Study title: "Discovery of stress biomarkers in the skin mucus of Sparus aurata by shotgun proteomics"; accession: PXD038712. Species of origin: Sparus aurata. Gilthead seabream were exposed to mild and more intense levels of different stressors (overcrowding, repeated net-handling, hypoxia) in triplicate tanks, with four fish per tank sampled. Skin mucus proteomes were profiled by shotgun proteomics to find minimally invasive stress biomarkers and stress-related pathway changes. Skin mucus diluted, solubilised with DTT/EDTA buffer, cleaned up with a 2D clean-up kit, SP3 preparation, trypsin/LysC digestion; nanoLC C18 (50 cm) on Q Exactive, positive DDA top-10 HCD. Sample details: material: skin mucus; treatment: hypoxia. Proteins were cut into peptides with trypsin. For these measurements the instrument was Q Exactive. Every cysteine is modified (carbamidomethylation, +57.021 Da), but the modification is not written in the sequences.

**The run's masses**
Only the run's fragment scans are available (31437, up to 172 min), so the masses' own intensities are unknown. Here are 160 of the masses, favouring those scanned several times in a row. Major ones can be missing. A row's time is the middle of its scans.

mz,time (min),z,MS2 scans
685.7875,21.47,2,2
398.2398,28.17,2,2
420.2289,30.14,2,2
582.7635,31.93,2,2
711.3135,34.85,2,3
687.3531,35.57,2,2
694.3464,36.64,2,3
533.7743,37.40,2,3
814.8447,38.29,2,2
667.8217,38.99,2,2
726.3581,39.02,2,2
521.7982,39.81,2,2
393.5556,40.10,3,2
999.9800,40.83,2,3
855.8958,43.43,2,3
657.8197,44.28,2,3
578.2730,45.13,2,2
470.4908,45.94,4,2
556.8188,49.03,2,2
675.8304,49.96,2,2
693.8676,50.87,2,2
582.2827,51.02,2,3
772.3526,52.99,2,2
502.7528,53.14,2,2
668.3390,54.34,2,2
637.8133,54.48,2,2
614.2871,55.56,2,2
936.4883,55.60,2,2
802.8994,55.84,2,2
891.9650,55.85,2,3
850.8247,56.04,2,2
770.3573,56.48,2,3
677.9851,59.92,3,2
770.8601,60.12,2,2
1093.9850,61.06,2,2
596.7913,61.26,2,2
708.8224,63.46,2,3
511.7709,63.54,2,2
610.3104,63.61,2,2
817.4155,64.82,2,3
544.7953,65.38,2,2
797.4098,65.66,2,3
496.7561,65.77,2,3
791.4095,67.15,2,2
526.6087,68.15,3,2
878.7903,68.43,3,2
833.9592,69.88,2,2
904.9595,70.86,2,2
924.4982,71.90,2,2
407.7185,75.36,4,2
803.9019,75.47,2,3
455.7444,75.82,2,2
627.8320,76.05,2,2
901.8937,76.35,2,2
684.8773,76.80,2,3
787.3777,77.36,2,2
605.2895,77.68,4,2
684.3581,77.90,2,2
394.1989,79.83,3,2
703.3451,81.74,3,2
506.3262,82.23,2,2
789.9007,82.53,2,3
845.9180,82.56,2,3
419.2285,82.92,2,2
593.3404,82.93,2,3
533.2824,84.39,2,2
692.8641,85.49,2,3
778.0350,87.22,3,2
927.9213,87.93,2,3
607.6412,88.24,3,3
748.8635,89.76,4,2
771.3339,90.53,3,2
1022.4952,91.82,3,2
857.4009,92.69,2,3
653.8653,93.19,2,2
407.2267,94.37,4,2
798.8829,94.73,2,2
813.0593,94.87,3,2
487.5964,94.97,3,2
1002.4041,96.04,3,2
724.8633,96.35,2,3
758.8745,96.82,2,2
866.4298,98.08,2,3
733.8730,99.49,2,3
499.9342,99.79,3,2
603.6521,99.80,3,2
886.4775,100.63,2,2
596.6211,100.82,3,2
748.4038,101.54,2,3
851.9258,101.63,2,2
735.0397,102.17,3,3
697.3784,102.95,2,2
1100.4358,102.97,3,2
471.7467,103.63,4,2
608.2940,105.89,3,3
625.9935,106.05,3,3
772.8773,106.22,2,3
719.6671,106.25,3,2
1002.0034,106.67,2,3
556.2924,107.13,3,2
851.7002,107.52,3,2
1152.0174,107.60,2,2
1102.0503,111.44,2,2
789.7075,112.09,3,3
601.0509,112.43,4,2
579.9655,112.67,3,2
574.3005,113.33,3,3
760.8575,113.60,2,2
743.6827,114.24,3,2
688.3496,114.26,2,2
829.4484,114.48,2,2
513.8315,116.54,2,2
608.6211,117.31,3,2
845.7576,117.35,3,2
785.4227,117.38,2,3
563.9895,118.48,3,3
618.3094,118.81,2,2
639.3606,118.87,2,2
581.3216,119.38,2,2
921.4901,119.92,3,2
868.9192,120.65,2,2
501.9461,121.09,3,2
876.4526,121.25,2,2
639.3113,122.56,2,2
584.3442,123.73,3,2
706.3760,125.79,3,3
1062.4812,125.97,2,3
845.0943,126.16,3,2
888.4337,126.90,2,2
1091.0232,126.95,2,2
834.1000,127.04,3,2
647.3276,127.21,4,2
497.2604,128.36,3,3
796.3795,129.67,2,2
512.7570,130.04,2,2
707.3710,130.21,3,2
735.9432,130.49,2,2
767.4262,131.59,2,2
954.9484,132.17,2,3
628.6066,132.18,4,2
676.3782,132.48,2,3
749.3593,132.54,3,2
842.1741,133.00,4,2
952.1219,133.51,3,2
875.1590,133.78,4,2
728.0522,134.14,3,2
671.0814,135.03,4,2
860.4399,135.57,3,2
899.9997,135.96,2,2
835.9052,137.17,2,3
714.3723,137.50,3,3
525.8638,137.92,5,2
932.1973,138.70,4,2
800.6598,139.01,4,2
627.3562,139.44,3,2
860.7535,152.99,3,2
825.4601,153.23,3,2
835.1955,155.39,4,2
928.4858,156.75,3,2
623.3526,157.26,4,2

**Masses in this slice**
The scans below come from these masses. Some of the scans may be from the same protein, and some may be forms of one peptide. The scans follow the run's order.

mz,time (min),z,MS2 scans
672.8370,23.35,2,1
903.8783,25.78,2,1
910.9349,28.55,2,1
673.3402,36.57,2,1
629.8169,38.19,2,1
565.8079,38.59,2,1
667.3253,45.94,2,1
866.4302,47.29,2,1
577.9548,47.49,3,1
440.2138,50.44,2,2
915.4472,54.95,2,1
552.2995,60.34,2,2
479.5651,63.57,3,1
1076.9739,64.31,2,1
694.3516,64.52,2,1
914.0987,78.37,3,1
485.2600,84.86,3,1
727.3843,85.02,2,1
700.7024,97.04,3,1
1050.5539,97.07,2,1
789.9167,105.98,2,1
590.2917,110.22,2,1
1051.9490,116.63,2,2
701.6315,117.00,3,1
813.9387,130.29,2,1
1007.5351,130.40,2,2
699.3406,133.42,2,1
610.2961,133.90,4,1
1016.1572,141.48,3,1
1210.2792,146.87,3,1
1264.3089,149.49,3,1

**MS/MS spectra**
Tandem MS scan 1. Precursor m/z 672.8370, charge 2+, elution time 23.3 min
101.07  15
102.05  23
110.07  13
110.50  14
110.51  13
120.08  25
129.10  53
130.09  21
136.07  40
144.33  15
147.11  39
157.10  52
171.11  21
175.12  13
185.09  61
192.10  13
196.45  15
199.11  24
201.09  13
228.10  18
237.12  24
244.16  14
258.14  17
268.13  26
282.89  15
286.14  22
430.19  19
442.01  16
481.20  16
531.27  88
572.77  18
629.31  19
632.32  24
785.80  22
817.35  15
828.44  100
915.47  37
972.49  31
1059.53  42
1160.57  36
Best candidate: SPTSGSPVTPSAEK (very strong)
Source protein: Protein phosphatase 1, regulatory subunit 13Bb (PPP1R13B, A0A671UIV3)
Fragment annotation: E immonium = 102.05 | y1-H2O = 129.10 | y1-NH3 = 130.09 | y1 = 147.11 | a2 = 157.10 | int PT-CO = 171.11 | b2 = 185.09 | int PT = 199.11 | int AE = 201.09 | a3 = 258.14 | b3-H2O = 268.13 | b3 = 286.14 | b5 = 430.19 | y5 = 531.27 | y13++ = 629.31 | y6 = 632.32 | y8 = 828.44 | y9 = 915.47 | y10 = 972.49 | y11 = 1059.53 | y12 = 1160.57

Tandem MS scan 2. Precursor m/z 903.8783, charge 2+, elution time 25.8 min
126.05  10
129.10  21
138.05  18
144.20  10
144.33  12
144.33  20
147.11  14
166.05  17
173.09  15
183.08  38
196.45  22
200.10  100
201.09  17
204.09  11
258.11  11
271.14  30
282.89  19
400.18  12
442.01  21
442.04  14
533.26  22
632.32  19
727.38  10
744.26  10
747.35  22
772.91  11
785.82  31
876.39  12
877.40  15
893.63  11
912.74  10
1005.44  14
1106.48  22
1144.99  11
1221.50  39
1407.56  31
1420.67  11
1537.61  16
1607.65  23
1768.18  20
Best candidate: AQAEGEDTEEDVEEQK (very strong)
Source protein: N(6)-adenosine-methyltransferase non-catalytic subunit METTL14 (METTL14, A0A671X2D4)
Fragment annotation: y1-H2O = 129.10 | y1 = 147.11 | int AE-CO = 173.09 | b2-NH3 = 183.08 | b2 = 200.10 | int AE = 201.09 | int EQ = 258.11 | b3 = 271.14 | b4 = 400.18 | y4 = 533.26 | y5 = 632.32 | y6 = 747.35 | y7 = 876.39 | y8 = 1005.44 | y9 = 1106.48 | y10 = 1221.50 | y12 = 1407.56 | y14 = 1607.65

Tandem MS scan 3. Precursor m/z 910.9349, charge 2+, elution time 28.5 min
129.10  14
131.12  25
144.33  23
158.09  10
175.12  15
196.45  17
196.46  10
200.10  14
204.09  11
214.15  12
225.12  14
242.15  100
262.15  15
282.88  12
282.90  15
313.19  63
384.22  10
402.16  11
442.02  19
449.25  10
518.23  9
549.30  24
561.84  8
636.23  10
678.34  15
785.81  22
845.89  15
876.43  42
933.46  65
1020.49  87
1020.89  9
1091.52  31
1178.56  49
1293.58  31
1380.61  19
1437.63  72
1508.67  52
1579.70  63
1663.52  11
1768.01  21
Best candidate: IQAAGSDSASGPTETSVSR (very strong)
Source protein: Vacuolar protein sorting-associated protein 54 (VPS54, A0A671WEN0)
Fragment annotation: y1-NH3 = 158.09 | y1 = 175.12 | int QA = 200.10 | a2 = 214.15 | b2-NH3 = 225.12 | b2 = 242.15 | y2 = 262.15 | b3 = 313.19 | b4 = 384.22 | y5 = 549.30 | y6 = 678.34 | y8 = 876.43 | y9 = 933.46 | y10 = 1020.49 | y11 = 1091.52 | y12 = 1178.56 | y13 = 1293.58 | y14 = 1380.61 | y15 = 1437.63 | y16 = 1508.67 | y17 = 1579.70

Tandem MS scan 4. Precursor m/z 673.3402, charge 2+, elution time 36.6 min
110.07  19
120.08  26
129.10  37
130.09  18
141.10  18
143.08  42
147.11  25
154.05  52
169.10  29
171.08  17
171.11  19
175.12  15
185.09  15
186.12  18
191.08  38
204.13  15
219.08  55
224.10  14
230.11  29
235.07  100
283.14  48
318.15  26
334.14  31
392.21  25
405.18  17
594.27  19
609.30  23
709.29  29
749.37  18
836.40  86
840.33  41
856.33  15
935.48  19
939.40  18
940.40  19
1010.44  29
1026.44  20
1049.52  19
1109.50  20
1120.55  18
Best candidate: GAPANVSSSDLTAR (very strong)
Source protein: a variant or close relative of non-specific serine/threonine protein kinase (CSNK1D, A0A671UAH5)
Fragment annotation: y1 = 175.12 | y12++ = 609.30 | y7 = 749.37 | y8 = 836.40 | y9 = 935.48 | y10 = 1049.52 | y11 = 1120.55

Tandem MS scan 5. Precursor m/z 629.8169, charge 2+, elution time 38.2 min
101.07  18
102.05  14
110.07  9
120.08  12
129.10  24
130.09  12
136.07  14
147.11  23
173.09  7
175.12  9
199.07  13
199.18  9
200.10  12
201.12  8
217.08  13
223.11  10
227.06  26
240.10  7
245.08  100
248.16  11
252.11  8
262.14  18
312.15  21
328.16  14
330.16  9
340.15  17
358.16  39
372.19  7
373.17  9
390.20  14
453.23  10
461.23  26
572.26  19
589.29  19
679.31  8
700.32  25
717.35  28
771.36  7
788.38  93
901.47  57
Best candidate: EDILAQQAQDK (very strong)
Source protein: CAP-Gly domain containing linker protein 1 (CLIP1, A0A671VVG4)
Fragment annotation: Q immonium = 101.07 | a1 = 102.05 | y1-H2O = 129.10 | y1-NH3 = 130.09 | y1 = 147.11 | int AQ = 200.10 | a2 = 217.08 | b2-H2O = 227.06 | b2 = 245.08 | y2 = 262.14 | int AQQ = 328.16 | a3 = 330.16 | b3-H2O = 340.15 | b3 = 358.16 | y3-H2O = 372.19 | y3-NH3 = 373.17 | y3 = 390.20 | b4-H2O = 453.23 | y4 = 461.23 | y5-NH3 = 572.26 | y5 = 589.29 | y6-NH3 = 700.32 | y6 = 717.35 | y7-NH3 = 771.36 | y7 = 788.38 | y8 = 901.47

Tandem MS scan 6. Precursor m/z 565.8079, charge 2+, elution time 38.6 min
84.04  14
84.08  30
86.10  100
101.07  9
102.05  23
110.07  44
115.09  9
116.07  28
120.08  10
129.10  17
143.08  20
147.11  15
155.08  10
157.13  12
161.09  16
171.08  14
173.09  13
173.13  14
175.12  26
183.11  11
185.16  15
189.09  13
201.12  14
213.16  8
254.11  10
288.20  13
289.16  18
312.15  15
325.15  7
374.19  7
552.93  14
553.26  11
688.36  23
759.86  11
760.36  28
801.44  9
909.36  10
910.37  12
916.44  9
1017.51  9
Best candidate: LSEIGQNIEK (very strong)
Source protein: Formin binding protein 1 (FNBP1, A0A671X658)
Fragment annotation: E-H2O immonium = 84.04 | K-NH3 immonium = 84.08 | L/I immonium = 86.10 | Q immonium = 101.07 | E immonium = 102.05 | y1-H2O = 129.10 | y1 = 147.11 | a2 = 173.13 | b2-H2O = 183.11 | b2 = 201.12 | b3-H2O = 312.15 | y6 = 688.36 | y7 = 801.44 | y9 = 1017.51

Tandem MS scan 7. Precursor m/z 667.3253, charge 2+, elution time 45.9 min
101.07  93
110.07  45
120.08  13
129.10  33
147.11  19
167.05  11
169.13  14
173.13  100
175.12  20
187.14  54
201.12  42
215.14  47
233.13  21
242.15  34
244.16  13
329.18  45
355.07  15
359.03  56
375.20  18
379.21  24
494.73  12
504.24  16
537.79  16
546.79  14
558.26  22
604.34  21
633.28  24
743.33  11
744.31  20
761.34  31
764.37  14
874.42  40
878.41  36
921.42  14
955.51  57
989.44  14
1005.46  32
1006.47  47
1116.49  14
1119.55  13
Best candidate: SLQMLQEENNK (very strong)
Source protein: CAP-Gly domain containing linker protein 1 (CLIP1, A0A671VVG4)
Fragment annotation: Q immonium = 101.07 | y1-H2O = 129.10 | y1 = 147.11 | a2 = 173.13 | b2 = 201.12 | b3 = 329.18 | y3 = 375.20 | y4 = 504.24 | y9-H2O++ = 558.26 | y5 = 633.28 | y6-H2O = 743.33 | y6-NH3 = 744.31 | y6 = 761.34 | y7 = 874.42 | y8 = 1005.46 | y9-NH3 = 1116.49

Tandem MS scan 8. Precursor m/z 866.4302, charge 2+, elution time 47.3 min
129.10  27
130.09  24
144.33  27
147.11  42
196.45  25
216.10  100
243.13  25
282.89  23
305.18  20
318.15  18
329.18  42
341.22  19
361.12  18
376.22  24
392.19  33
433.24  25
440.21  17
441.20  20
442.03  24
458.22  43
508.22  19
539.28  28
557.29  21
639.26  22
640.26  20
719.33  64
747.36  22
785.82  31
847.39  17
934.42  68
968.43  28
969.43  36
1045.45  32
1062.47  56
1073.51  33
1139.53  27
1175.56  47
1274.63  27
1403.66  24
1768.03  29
Best candidate: SQLEVLQSQGNDQGTK (very strong)
Source protein: CAP-Gly domain containing linker protein 1 (CLIP1, A0A671VVG4)
Fragment annotation: y1-H2O = 129.10 | y1-NH3 = 130.09 | y1 = 147.11 | b2 = 216.10 | int LE = 243.13 | y3 = 305.18 | b3 = 329.18 | int VLQ = 341.22 | y4 = 433.24 | b4-H2O = 440.21 | b4-NH3 = 441.20 | b4 = 458.22 | b5-H2O = 539.28 | b5 = 557.29 | y7 = 719.33 | y8 = 847.39 | y9 = 934.42 | y10-NH3 = 1045.45 | y10 = 1062.47 | y11 = 1175.56 | y12 = 1274.63 | y13 = 1403.66

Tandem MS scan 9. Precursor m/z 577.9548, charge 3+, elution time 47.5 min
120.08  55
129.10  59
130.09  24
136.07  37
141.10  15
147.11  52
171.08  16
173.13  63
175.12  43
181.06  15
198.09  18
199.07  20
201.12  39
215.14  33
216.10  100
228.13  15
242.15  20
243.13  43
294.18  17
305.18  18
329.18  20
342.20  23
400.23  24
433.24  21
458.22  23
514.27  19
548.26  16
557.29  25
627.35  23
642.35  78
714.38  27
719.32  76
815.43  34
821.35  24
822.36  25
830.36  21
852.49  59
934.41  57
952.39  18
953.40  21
The same neutral mass as scan 8, at another charge and at about the same time. The peaks in common include that scan's b3, b4, b5, y1, y3, y4, y7 and y9.
Best candidate: SQLEVLQSQGNDQGTK (very strong)
Source protein: CAP-Gly domain containing linker protein 1 (CLIP1, A0A671VVG4)
Fragment annotation: y1-H2O = 129.10 | y1-NH3 = 130.09 | y1 = 147.11 | b2-H2O = 198.09 | b2-NH3 = 199.07 | b2 = 216.10 | y3 = 305.18 | b3 = 329.18 | int LEV = 342.20 | y4 = 433.24 | b4 = 458.22 | y5 = 548.26 | b5 = 557.29 | y7 = 719.32 | y8-NH3 = 830.36 | y9 = 934.41

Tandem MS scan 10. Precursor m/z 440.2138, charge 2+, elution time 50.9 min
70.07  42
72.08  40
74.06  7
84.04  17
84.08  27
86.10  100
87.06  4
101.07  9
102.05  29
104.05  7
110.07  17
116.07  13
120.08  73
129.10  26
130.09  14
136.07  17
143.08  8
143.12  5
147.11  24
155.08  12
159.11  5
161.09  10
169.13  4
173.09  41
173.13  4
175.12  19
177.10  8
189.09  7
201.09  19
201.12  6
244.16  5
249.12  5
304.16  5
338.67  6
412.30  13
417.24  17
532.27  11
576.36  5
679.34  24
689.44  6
Best candidate: AEFDLER (very strong)
Source protein: UDP-glucose 4-epimerase (GALE, A0A671YU19)
Fragment annotation: E-H2O immonium = 84.04 | L/I immonium = 86.10 | E immonium = 102.05 | F immonium = 120.08 | a2 = 173.09 | y1 = 175.12 | b2 = 201.09 | y2 = 304.16 | y3 = 417.24 | y4 = 532.27 | y5 = 679.34

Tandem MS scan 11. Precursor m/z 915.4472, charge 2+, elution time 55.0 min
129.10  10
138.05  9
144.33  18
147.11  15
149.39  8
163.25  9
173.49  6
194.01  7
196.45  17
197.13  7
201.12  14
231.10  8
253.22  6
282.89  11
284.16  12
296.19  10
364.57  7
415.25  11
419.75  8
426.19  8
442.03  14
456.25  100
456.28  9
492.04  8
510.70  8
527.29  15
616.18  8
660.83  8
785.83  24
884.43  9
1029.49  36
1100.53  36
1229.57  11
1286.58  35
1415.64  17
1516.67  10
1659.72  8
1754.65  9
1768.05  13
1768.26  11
Best candidate: LSLTEGEAN(+0.98)GTQTAPPSR (moderate); LSLTEGEANGTQ(+0.98)TAPPSR (very weak)
Source protein: CAP-Gly domain containing linker protein 1 (CLIP1, A0A671VVG4)
Fragment annotation, taking the likeliest candidate: b2 = 201.12 | int TE = 231.10 | b3-H2O = 296.19 | b4 = 415.25 | y4 = 456.25 | y5 = 527.29 | y10 = 1029.49 | y11 = 1100.53 | y12 = 1229.57 | y13 = 1286.58 | y14 = 1415.64 | y15 = 1516.67

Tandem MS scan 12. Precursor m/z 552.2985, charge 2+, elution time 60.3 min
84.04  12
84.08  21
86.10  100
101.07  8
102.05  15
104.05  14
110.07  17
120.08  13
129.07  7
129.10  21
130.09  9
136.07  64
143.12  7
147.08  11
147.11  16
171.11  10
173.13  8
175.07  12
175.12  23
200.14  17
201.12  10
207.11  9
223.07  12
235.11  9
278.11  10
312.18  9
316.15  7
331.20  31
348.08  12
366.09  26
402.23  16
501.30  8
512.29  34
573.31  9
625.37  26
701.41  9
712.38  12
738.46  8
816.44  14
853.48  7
Best candidate: SSLDSLVAPSK (very strong)
Source protein: N(6)-adenosine-methyltransferase non-catalytic subunit METTL14 (METTL14, A0A671X2D4)
Fragment annotation: K-NH3 immonium = 84.08 | L/I immonium = 86.10 | y1-H2O = 129.10 | y1-NH3 = 130.09 | a2 = 147.08 | y1 = 147.11 | b2 = 175.07 | int SLD = 316.15 | y3 = 331.20 | y4 = 402.23 | y5 = 501.30 | y7 = 701.41 | y8 = 816.44

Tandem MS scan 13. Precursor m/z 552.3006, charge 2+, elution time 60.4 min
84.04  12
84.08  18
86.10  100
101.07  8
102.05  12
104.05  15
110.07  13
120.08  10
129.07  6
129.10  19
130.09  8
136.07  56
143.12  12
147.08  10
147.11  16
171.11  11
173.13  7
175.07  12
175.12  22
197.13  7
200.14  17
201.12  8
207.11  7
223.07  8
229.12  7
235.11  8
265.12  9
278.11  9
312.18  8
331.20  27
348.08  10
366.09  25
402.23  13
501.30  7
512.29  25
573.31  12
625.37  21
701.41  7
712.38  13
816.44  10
The same precursor as scan 12 and at about the same time. Recurring here: scan 12's b2, y1, y3, y4, y5, y7 and y8.
Best candidate: SSLDSLVAPSK (very strong)
Source protein: N(6)-adenosine-methyltransferase non-catalytic subunit METTL14 (METTL14, A0A671X2D4)
Fragment annotation: K-NH3 immonium = 84.08 | L/I immonium = 86.10 | y1-H2O = 129.10 | y1-NH3 = 130.09 | a2 = 147.08 | y1 = 147.11 | b2 = 175.07 | y3 = 331.20 | y4 = 402.23 | y5 = 501.30 | y7 = 701.41 | y8 = 816.44

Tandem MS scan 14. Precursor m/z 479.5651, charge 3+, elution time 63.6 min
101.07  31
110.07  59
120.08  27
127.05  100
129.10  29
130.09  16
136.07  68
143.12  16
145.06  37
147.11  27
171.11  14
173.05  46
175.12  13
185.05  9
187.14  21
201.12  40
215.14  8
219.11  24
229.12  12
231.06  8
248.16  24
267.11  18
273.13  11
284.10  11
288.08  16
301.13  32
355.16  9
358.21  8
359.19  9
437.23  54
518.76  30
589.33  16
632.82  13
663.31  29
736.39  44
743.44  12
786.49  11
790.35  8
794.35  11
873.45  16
Best candidate: GDDIYHFNVQTK (very strong)
Source protein: Hemopexin (hpxa, A0A671W147)
Fragment annotation: Q immonium = 101.07 | H immonium = 110.07 | F immonium = 120.08 | y1-H2O = 129.10 | y1-NH3 = 130.09 | Y immonium = 136.07 | a2 = 145.06 | y1 = 147.11 | b2 = 173.05 | int DI-CO = 201.12 | int DI = 229.12 | int DD = 231.06 | y2 = 248.16 | int YH-CO = 273.13 | b3 = 288.08 | int YH = 301.13 | y3-H2O = 358.21 | y3-NH3 = 359.19 | y7++ = 437.23 | y8++ = 518.76 | y5 = 589.33 | y10++ = 632.82 | y6 = 736.39 | y7 = 873.45

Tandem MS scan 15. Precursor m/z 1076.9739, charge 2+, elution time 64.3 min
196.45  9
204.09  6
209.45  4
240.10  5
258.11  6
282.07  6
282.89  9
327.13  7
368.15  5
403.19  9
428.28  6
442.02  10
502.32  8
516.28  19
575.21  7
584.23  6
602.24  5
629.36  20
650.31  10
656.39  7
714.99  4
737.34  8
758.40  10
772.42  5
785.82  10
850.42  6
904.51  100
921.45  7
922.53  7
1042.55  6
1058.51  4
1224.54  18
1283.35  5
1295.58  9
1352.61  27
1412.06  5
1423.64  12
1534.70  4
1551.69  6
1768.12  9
Best candidate: ESQQEQAGAGMDALSSAETSR (strong)
Source protein: 2-oxo-4-hydroxy-4-carboxy-5-ureidoimidazoline decarboxylase (urad, A0A671TX04)
Fragment annotation: b3-H2O = 327.13 | b5-H2O = 584.23 | b5 = 602.24 | y6 = 650.31 | y7 = 737.34 | y8 = 850.42 | y9 = 921.45 | y12 = 1224.54 | y13 = 1295.58 | y14 = 1352.61 | y15 = 1423.64 | y16-NH3 = 1534.70 | y16 = 1551.69

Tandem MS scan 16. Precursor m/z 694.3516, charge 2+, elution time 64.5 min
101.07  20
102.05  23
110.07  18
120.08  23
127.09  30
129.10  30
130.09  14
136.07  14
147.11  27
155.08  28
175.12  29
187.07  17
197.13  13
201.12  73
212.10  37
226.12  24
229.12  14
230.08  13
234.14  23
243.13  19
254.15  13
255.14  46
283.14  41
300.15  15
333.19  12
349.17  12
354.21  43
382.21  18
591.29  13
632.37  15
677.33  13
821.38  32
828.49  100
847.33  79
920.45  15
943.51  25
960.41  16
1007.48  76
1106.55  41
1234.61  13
Best candidate: GSNDADPVSVISAR (moderate)
Source protein: Dipeptidyl peptidase 2 (DPP7, A0A671WS71), if the peptide is right
Fragment annotation: y1 = 175.12 | y3 = 333.19 | y6 = 632.37 | y8 = 828.49 | y9 = 943.51

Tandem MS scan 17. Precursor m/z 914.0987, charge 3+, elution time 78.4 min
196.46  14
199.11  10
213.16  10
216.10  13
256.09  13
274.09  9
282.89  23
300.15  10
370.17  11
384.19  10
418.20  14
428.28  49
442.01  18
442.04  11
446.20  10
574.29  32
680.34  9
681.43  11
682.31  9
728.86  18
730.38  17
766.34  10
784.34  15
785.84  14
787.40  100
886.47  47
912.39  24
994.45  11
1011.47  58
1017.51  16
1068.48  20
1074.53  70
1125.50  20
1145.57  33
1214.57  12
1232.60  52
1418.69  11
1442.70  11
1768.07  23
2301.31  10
Best candidate: SVMNHSQQVGGPTGQSAGMVGGVGVGGER (very strong)
Source protein: CCR4-NOT transcription complex subunit 2 (CNOT2, A0A671WLJ3)
Fragment annotation: int PT = 199.11 | int SQ = 216.10 | int PTGQ = 384.19 | y4 = 418.20 | y6 = 574.29 | y8 = 730.38 | b7 = 784.34 | y9 = 787.40 | y10 = 886.47 | b8 = 912.39 | b9 = 1011.47 | y11 = 1017.51 | b10 = 1068.48 | y12 = 1074.53 | b11 = 1125.50 | y13 = 1145.57 | y14 = 1232.60

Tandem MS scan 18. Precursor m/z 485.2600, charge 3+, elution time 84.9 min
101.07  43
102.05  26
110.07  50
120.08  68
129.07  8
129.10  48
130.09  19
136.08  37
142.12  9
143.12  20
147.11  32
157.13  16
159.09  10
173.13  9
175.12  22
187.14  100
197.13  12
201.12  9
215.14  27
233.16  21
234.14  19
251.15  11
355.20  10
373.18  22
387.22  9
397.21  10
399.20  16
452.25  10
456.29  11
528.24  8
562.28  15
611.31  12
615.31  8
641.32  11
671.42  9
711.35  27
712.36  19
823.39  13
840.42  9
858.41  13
Best candidate: TLQGTIQALEHDK (very strong)
Source protein: CAP-Gly domain containing linker protein 1 (CLIP1, A0A671VVG4)
Fragment annotation: Q immonium = 101.07 | E immonium = 102.05 | H immonium = 110.07 | y1-H2O = 129.10 | y1-NH3 = 130.09 | y1 = 147.11 | a2 = 187.14 | b2-H2O = 197.13 | b2 = 215.14 | y3 = 399.20 | y4 = 528.24 | y11-H2O++ = 611.31 | y5 = 641.32 | y6 = 712.36 | y7-NH3 = 823.39 | y7 = 840.42

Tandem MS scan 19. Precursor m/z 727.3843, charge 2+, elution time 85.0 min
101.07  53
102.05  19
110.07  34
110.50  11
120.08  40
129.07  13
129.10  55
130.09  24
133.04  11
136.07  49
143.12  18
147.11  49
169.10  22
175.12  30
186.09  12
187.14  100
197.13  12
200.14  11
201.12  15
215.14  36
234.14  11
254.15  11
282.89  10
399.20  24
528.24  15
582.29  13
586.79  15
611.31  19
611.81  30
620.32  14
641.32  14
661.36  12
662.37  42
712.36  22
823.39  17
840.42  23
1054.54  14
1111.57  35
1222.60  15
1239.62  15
Same neutral mass as scan 18, in a different charge state and at about the same time. The peaks in common include that scan's b2, y1, y3, y4, y5, y6 and y7.
Best candidate: TLQGTIQALEHDK (very strong)
Source protein: CAP-Gly domain containing linker protein 1 (CLIP1, A0A671VVG4)
Fragment annotation: Q immonium = 101.07 | E immonium = 102.05 | H immonium = 110.07 | y1-H2O = 129.10 | y1-NH3 = 130.09 | y1 = 147.11 | int QG = 186.09 | a2 = 187.14 | b2-H2O = 197.13 | b2 = 215.14 | y3 = 399.20 | y4 = 528.24 | y11-H2O++ = 611.31 | y11-NH3++ = 611.81 | y11++ = 620.32 | y5 = 641.32 | y6 = 712.36 | y7-NH3 = 823.39 | y7 = 840.42 | y9 = 1054.54 | y10 = 1111.57 | y11-NH3 = 1222.60 | y11 = 1239.62

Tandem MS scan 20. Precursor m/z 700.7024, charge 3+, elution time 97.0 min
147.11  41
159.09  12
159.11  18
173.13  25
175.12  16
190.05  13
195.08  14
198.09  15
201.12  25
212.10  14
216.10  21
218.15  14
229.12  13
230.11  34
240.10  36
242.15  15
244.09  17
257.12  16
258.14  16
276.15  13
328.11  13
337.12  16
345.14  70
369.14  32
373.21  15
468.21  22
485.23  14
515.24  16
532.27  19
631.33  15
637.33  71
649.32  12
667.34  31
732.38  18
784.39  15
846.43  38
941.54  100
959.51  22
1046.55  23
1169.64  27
Best candidate: QQEVLSLQQSLNTVQQEK (very strong)
Source protein: CAP-Gly domain containing linker protein 1 (CLIP1, A0A671VVG4)
Fragment annotation: y1 = 147.11 | b2-NH3 = 240.10 | b2 = 257.12 | y2-H2O = 258.14 | y2 = 276.15 | b3-NH3 = 369.14 | b4-NH3 = 468.21 | b4 = 485.23 | y4-NH3 = 515.24 | y4 = 532.27 | y5 = 631.33 | b6-H2O = 667.34 | y6 = 732.38 | y7 = 846.43 | y8 = 959.51 | y9 = 1046.55

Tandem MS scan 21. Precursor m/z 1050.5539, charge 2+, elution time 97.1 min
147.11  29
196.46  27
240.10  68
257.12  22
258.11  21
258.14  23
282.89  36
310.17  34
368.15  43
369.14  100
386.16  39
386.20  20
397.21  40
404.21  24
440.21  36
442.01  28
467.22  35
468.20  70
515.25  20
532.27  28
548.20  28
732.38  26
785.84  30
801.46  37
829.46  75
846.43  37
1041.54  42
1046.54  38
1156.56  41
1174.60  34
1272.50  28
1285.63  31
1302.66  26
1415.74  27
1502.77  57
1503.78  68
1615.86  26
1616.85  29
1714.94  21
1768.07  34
Same neutral mass as scan 20, at another charge and at about the same time. Recurring here: that scan's b2, y1, y4, y6, y7 and y9.
Best candidate: QQEVLSLQQSLNTVQQEK (very strong)
Source protein: CAP-Gly domain containing linker protein 1 (CLIP1, A0A671VVG4)
Fragment annotation: y1 = 147.11 | b2-NH3 = 240.10 | b2 = 257.12 | int QE = 258.11 | y2-H2O = 258.14 | b3-H2O = 368.15 | b3-NH3 = 369.14 | b3 = 386.16 | y3-H2O = 386.20 | y3 = 404.21 | b4-H2O = 467.22 | b4-NH3 = 468.20 | y4-NH3 = 515.25 | y4 = 532.27 | y6 = 732.38 | y7 = 846.43 | precursor-H2O++ = 1041.54 | y9 = 1046.54 | y10 = 1174.60 | y11-NH3 = 1285.63 | y11 = 1302.66 | y12 = 1415.74 | y13 = 1502.77 | y13 M+1 = 1503.78 | y14 = 1615.86

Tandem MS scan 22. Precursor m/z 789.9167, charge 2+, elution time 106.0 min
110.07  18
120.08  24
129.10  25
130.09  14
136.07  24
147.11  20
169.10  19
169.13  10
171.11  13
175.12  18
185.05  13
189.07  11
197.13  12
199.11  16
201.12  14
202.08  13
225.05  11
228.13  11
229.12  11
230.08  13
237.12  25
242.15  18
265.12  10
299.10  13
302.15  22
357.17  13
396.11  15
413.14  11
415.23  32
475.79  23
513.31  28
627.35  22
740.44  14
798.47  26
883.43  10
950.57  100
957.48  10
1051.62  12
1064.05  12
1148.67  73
Best candidate: DGGSNPTPLLNPLAGR (very strong)
Source protein: CCR4-NOT transcription complex subunit 2 (CNOT2, A0A671WLJ3)
Fragment annotation: int PT-CO = 171.11 | y1 = 175.12 | int PT = 199.11 | a3 = 202.08 | int LN = 228.13 | b3 = 230.08 | int LAG = 242.15 | b4-H2O = 299.10 | b5-H2O = 413.14 | y9++ = 475.79 | y5 = 513.31 | y6 = 627.35 | y7 = 740.44 | y9 = 950.57 | y10 = 1051.62 | y11 = 1148.67

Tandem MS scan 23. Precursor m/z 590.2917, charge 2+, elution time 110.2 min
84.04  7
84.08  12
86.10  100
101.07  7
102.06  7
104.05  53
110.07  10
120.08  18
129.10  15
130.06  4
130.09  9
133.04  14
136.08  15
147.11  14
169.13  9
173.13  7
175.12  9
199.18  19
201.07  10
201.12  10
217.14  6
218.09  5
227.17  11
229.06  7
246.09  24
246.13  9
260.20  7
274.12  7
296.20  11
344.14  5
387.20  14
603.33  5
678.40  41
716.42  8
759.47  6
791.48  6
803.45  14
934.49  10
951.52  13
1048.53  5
Best candidate: MNMSLDDIIK (very strong)
Source protein: RRM domain-containing protein (LOC115591047, A0A671TNQ9)
Fragment annotation: K-NH3 immonium = 84.08 | L/I immonium = 86.10 | M immonium = 104.05 | y1-H2O = 129.10 | y1-NH3 = 130.09 | y1 = 147.11 | int SL-CO = 173.13 | int SL = 201.12 | a2 = 218.09 | b2-NH3 = 229.06 | b2 = 246.09 | y2 = 260.20 | int LDD = 344.14 | y5 = 603.33 | y6 = 716.42 | y7 = 803.45 | y8 = 934.49 | y9 = 1048.53
Likely also present: ILCIPVHGLR/2 at m/z 589.35, with y1 = 175.12 | b2 = 227.17 | b3 = 387.20 | y6 = 678.40 | y7 = 791.48 | y8 = 951.52

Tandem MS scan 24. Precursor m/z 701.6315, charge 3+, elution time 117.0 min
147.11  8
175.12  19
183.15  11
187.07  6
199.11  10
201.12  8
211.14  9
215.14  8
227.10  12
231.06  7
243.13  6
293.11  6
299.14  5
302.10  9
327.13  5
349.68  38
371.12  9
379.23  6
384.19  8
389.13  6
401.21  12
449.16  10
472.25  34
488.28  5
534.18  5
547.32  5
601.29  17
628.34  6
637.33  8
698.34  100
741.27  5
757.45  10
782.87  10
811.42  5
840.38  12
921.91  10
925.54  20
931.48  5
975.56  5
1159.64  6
Best candidate: DDGTYYEFGEDIPEAPER (strong)
Source protein: Asparagine--tRNA ligase, cytoplasmic (NARS1, A0A671V3Q9)
Fragment annotation: y1 = 175.12 | int IP-CO = 183.15 | int GE = 187.07 | int PE-CO = 199.11 | int IP = 211.14 | int PE = 227.10 | b2 = 231.06 | int YE = 293.11 | int YY-CO = 299.14 | int GED = 302.10 | int YY = 327.13 | y6++ = 349.68 | b4-H2O = 371.12 | y3-NH3 = 384.19 | b4 = 389.13 | y3 = 401.21 | int FGED = 449.16 | y4 = 472.25 | b5-H2O = 534.18 | y5 = 601.29 | y6 = 698.34 | y7 = 811.42

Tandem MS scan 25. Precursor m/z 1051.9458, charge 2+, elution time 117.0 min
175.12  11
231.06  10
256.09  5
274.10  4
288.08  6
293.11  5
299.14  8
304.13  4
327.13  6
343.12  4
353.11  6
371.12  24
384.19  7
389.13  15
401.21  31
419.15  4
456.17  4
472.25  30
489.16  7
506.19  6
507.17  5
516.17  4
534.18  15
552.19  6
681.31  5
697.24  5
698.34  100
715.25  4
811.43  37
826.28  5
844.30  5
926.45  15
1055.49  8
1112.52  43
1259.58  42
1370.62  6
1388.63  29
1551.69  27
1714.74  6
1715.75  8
Same neutral mass as scan 24, at another charge and at about the same time. The peaks in common include that scan's b2, b4, y1, y3, y4, y6 and y7.
Best candidate: DDGTYYEFGEDIPEAPER (very strong)
Source protein: Asparagine--tRNA ligase, cytoplasmic (NARS1, A0A671V3Q9)
Fragment annotation: y1 = 175.12 | b2 = 231.06 | int DGT-H2O = 256.09 | int DGT = 274.10 | b3 = 288.08 | int YE = 293.11 | int YY-CO = 299.14 | int YY = 327.13 | b4-H2O = 371.12 | y3-NH3 = 384.19 | b4 = 389.13 | y3 = 401.21 | int YYE = 456.17 | y4 = 472.25 | b5-H2O = 534.18 | b5 = 552.19 | y6-NH3 = 681.31 | b6-H2O = 697.24 | y6 = 698.34 | b6 = 715.25 | y7 = 811.43 | b7-H2O = 826.28 | b7 = 844.30 | y8 = 926.45 | y9 = 1055.49 | y10 = 1112.52 | y11 = 1259.58 | y12-H2O = 1370.62 | y12 = 1388.63 | y13 = 1551.69 | y14 = 1714.74 | y14 M+1 = 1715.75

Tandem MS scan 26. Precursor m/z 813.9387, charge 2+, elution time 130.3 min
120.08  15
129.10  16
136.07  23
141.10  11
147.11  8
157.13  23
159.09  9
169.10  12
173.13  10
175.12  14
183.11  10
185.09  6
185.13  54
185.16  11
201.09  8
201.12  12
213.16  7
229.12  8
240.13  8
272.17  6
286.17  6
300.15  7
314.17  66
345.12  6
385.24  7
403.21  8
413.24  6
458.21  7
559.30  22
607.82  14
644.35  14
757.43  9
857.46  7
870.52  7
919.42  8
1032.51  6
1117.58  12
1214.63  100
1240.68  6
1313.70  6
Best candidate: LAEVPSCLILQMPR (very strong)
Source protein: Ubiquitin carboxyl-terminal hydrolase CYLD (cyldl, A0A671XIW4)
Fragment annotation: a2 = 157.13 | y1 = 175.12 | int PS = 185.09 | b2 = 185.13 | int AE = 201.09 | int EV-CO = 201.12 | int EV = 229.12 | y2 = 272.17 | a3 = 286.17 | int AEV = 300.15 | b3 = 314.17 | int PSC = 345.12 | a4 = 385.24 | y3 = 403.21 | b4 = 413.24 | int PSCL = 458.21 | y9++ = 559.30 | y10++ = 607.82 | y5 = 644.35 | y6 = 757.43 | y7 = 870.52 | y9 = 1117.58 | y10 = 1214.63 | y11 = 1313.70

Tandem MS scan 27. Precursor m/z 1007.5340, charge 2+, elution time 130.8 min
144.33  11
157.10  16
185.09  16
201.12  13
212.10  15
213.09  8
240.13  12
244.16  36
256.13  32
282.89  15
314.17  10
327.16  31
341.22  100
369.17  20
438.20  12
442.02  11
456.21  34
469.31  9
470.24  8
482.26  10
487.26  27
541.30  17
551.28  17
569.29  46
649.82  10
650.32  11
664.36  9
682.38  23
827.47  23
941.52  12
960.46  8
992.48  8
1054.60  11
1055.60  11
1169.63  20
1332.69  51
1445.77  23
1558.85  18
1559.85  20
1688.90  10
Best candidate: SPAAELLYDINPNFKPPK (very strong)
Source protein: Asparagine--tRNA ligase, cytoplasmic (NARS1, A0A671V3Q9)
Fragment annotation: a2 = 157.10 | b2 = 185.09 | int NP = 212.10 | int PAA = 240.13 | y2 = 244.16 | b3 = 256.13 | int AEL = 314.17 | b4 = 327.16 | y3 = 341.22 | int PAAE = 369.17 | b5-H2O = 438.20 | b5 = 456.21 | y4 = 469.31 | int PAAEL = 482.26 | int PNFK = 487.26 | a6 = 541.30 | b6-H2O = 551.28 | b6 = 569.29 | b7-H2O = 664.36 | b7 = 682.38 | y7 = 827.47 | y8 = 941.52 | b9 = 960.46 | y9 = 1054.60 | y9 M+1 = 1055.60 | y10 = 1169.63 | y11 = 1332.69 | y12 = 1445.77 | y13 = 1558.85 | y13 M+1 = 1559.85

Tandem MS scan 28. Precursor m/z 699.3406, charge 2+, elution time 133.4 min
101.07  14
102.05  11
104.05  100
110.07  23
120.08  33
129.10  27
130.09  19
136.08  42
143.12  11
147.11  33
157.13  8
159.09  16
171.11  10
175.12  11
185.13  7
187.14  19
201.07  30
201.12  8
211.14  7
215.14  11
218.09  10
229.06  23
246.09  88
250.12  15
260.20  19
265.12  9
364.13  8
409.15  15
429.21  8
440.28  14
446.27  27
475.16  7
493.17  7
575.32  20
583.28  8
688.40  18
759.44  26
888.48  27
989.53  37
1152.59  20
Best candidate: MNYTEAIEWLK (very strong)
Source protein: Asparagine--tRNA ligase, cytoplasmic (NARS1, A0A671V3Q9)
Fragment annotation: E immonium = 102.05 | M immonium = 104.05 | y1-H2O = 129.10 | y1-NH3 = 130.09 | Y immonium = 136.08 | y1 = 147.11 | int AI-CO = 157.13 | W immonium = 159.09 | int AI = 185.13 | a2 = 218.09 | b2-NH3 = 229.06 | b2 = 246.09 | y2 = 260.20 | int YT = 265.12 | b3 = 409.15 | int IEW = 429.21 | y3 = 446.27 | b4-NH3 = 493.17 | y4 = 575.32 | y5 = 688.40 | y6 = 759.44 | y7 = 888.48 | y8 = 989.53 | y9 = 1152.59

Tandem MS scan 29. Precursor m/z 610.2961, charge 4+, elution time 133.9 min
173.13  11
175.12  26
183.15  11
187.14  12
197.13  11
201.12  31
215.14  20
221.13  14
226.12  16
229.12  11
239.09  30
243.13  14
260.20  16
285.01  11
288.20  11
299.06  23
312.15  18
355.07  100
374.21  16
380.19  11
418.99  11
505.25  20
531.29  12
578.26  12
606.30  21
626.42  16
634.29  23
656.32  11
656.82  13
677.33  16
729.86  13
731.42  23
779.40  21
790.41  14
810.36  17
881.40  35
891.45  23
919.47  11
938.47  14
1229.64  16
Best candidate: ELHSEVDAVFTYQDHLYMIK (strong)
Source protein: Hemopexin (hpxa, A0A671W147)
Fragment annotation: a2 = 215.14 | b2 = 243.13 | y2 = 260.20 | y3-NH3 = 374.21 | b3 = 380.19 | b5-H2O = 578.26 | y10++ = 656.32 | y10++ M+1 = 656.82 | b6-H2O = 677.33 | y11++ = 729.86 | y12++ = 779.40 | b7 = 810.36 | b8 = 881.40 | y7 = 919.47

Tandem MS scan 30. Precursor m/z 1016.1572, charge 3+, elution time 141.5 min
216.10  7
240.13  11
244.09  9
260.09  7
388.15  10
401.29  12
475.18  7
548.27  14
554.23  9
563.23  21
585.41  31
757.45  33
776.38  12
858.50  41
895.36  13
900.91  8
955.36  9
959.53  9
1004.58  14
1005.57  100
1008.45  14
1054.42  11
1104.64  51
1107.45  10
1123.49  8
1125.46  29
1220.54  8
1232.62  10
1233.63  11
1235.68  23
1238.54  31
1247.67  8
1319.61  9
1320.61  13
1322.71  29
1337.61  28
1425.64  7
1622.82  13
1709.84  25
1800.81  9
Best candidate: ETPGHTDGCVALVSGDQSMVFTGDALLIR (very strong)
Source protein: Persulfide dioxygenase ETHE1, mitochondrial (ETHE1, A0A671Y3J4)
Fragment annotation: int QS = 216.10 | int DQ = 244.09 | int SGD = 260.09 | int SGDQ = 388.15 | y3 = 401.29 | b11-H2O++ = 554.23 | b11++ = 563.23 | y5 = 585.41 | y7 = 757.45 | y8 = 858.50 | b9 = 955.36 | y9 = 1005.57 | b10 = 1054.42 | y10 = 1104.64 | b11-H2O = 1107.45 | b11 = 1125.46 | b12-H2O = 1220.54 | y11 = 1235.68 | b12 = 1238.54 | b13-H2O = 1319.61 | b13-H2O M+1 = 1320.61 | y12 = 1322.71 | b13 = 1337.61 | y15 = 1622.82 | y16 = 1709.84

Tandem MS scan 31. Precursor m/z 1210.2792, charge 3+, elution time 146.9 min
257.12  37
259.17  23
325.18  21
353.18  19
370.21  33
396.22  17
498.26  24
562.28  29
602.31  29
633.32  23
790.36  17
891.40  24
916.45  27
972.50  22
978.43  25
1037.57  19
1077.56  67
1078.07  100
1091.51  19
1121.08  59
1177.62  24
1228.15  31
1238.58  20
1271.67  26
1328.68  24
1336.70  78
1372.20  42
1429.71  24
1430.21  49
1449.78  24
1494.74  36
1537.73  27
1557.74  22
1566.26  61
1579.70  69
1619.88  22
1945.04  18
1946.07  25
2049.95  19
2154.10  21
Best candidate: LGAQQGSEDSNSTLSPLLEEINSLRDQLASQEAK (strong)
Source protein: CAP-Gly domain containing linker protein 1 (CLIP1, A0A671VVG4)
Fragment annotation: int QQ = 257.12 | b4-NH3 = 353.18 | b4 = 370.21 | b5 = 498.26 | y5 = 562.28 | y6 = 633.32 | y17++ = 972.50 | y19++ = 1077.56 | y19++ M+1 = 1078.07 | y20++ = 1121.08 | y21++ = 1177.62 | y22++ = 1228.15 | y23++ = 1271.67 | y24++ = 1328.68 | y25++ = 1372.20 | y26++ = 1429.71 | y26++ M+1 = 1430.21 | y28++ = 1537.73 | y29-NH3++ = 1557.74 | y29++ = 1566.26
Likely also present: NLNEDTTSLSFSRDELGGLPEDFLSSLEQDGDK/3 at m/z 1210.23, with y8 = 891.40 | y9 = 978.43 | y10 = 1091.51 | y11 = 1238.58 | y14 = 1579.70 | b19 = 2049.95

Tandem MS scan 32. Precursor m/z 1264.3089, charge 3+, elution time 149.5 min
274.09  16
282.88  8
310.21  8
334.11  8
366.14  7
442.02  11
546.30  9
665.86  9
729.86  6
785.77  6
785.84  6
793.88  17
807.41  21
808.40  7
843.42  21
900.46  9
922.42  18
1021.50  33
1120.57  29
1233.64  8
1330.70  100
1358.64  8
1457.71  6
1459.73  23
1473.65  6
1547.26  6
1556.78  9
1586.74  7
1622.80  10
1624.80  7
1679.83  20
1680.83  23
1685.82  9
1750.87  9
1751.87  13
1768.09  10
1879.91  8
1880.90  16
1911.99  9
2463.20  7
Best candidate: VLVTGGGGYIGSHCVVELIEAGYEPIVVDNFSNAVR (strong)
Source protein: UDP-glucose 4-epimerase (GALE, A0A671YU19)
Fragment annotation: int PIV = 310.21 | y5 = 546.30 | y12++ = 665.86 | y7 = 807.41 | b17++ = 843.42 | y8 = 922.42 | y9 = 1021.50 | y10 = 1120.57 | y11 = 1233.64 | y12 = 1330.70 | b14 = 1358.64 | b15 = 1457.71 | y13 = 1459.73 | b16 = 1556.78 | y14 = 1622.80 | y15 = 1679.83 | y32-H2O++ = 1680.83 | b17 = 1685.82 | y16 = 1750.87 | y16 M+1 = 1751.87 | y17 = 1879.91 | y17 M+1 = 1880.90 | b19 = 1911.99

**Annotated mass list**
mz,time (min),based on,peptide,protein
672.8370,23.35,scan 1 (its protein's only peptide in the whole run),SPTSGSPVTPSAEK,PPP1R13B (rests on one peptide)
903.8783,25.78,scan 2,AQAEGEDTEEDVEEQK,METTL14
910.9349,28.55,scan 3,IQAAGSDSASGPTETSVSR,VPS54
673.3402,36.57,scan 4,GAPANVSSSDLTAR,a variant or close relative of CSNK1D
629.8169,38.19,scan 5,EDILAQQAQDK,CLIP1
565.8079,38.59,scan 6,LSEIGQNIEK,FNBP1
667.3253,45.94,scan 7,SLQMLQEENNK,CLIP1
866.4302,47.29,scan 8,SQLEVLQSQGNDQGTK,CLIP1
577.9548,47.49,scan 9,SQLEVLQSQGNDQGTK,CLIP1
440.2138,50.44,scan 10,AEFDLER,GALE
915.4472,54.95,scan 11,LSLTEGEAN(+0.98)GTQTAPPSR (site uncertain),CLIP1
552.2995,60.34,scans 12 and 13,SSLDSLVAPSK,METTL14
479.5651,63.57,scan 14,GDDIYHFNVQTK,hpxa
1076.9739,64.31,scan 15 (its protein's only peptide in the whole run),ESQQEQAGAGMDALSSAETSR,urad (rests on one peptide)
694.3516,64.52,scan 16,GSNDADPVSVISAR (uncertain),"DPP7, if the peptide is right"
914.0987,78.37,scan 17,SVMNHSQQVGGPTGQSAGMVGGVGVGGER,CNOT2
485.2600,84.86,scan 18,TLQGTIQALEHDK,CLIP1
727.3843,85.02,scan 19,TLQGTIQALEHDK,CLIP1
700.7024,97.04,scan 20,QQEVLSLQQSLNTVQQEK,CLIP1
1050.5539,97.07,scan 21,QQEVLSLQQSLNTVQQEK,CLIP1
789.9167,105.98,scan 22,DGGSNPTPLLNPLAGR,CNOT2
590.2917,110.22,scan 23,MNMSLDDIIK,RRM domain-containing protein (A0A671TNQ9)
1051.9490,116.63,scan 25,DDGTYYEFGEDIPEAPER,NARS1
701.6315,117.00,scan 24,DDGTYYEFGEDIPEAPER,NARS1
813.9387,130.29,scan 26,LAEVPSCLILQMPR,cyldl
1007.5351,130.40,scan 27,SPAAELLYDINPNFKPPK,NARS1
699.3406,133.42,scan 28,MNYTEAIEWLK,NARS1
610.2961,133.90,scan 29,ELHSEVDAVFTYQDHLYMIK,hpxa
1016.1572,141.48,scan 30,ETPGHTDGCVALVSGDQSMVFTGDALLIR,ETHE1
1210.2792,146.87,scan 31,LGAQQGSEDSNSTLSPLLEEINSLRDQLASQEAK,CLIP1
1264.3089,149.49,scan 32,VLVTGGGGYIGSHCVVELIEAGYEPIVVDNFSNAVR,GALE

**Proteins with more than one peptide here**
- Scans 2, 12 and 13: 2 peptides of N(6)-adenosine-methyltransferase non-catalytic subunit METTL14 (METTL14, A0A671X2D4). These scans cover residues 53-63 and 66-81 of its 462 residues.
- Scans 5, 7, 8, 9, 11, 18, 19, 20, 21 and 31: 7 peptides of CAP-Gly domain containing linker protein 1 (CLIP1, A0A671VVG4). These scans cover residues 123-140, 512-545, 729-739, 769-784, 796-813, 1963-1973 and 2067-2079 of its 2240 residues.
- Scans 10 and 32: 2 peptides of UDP-glucose 4-epimerase (GALE, A0A671YU19). These scans cover residues 5-40 and 322-328 of its 363 residues.
- Scans 14 and 29: 2 peptides of Hemopexin (hpxa, A0A671W147). These scans cover residues 154-165 and 281-300 of its 425 residues.
- Scans 17 and 22: 2 peptides of CCR4-NOT transcription complex subunit 2 (CNOT2, A0A671WLJ3). These scans cover residues 123-151 and 242-257 of its 570 residues.
- Scans 24, 25, 27 and 28: 3 peptides of Asparagine--tRNA ligase, cytoplasmic (NARS1, A0A671V3Q9). These scans cover residues 379-396, 402-412 and 419-436 of its 559 residues.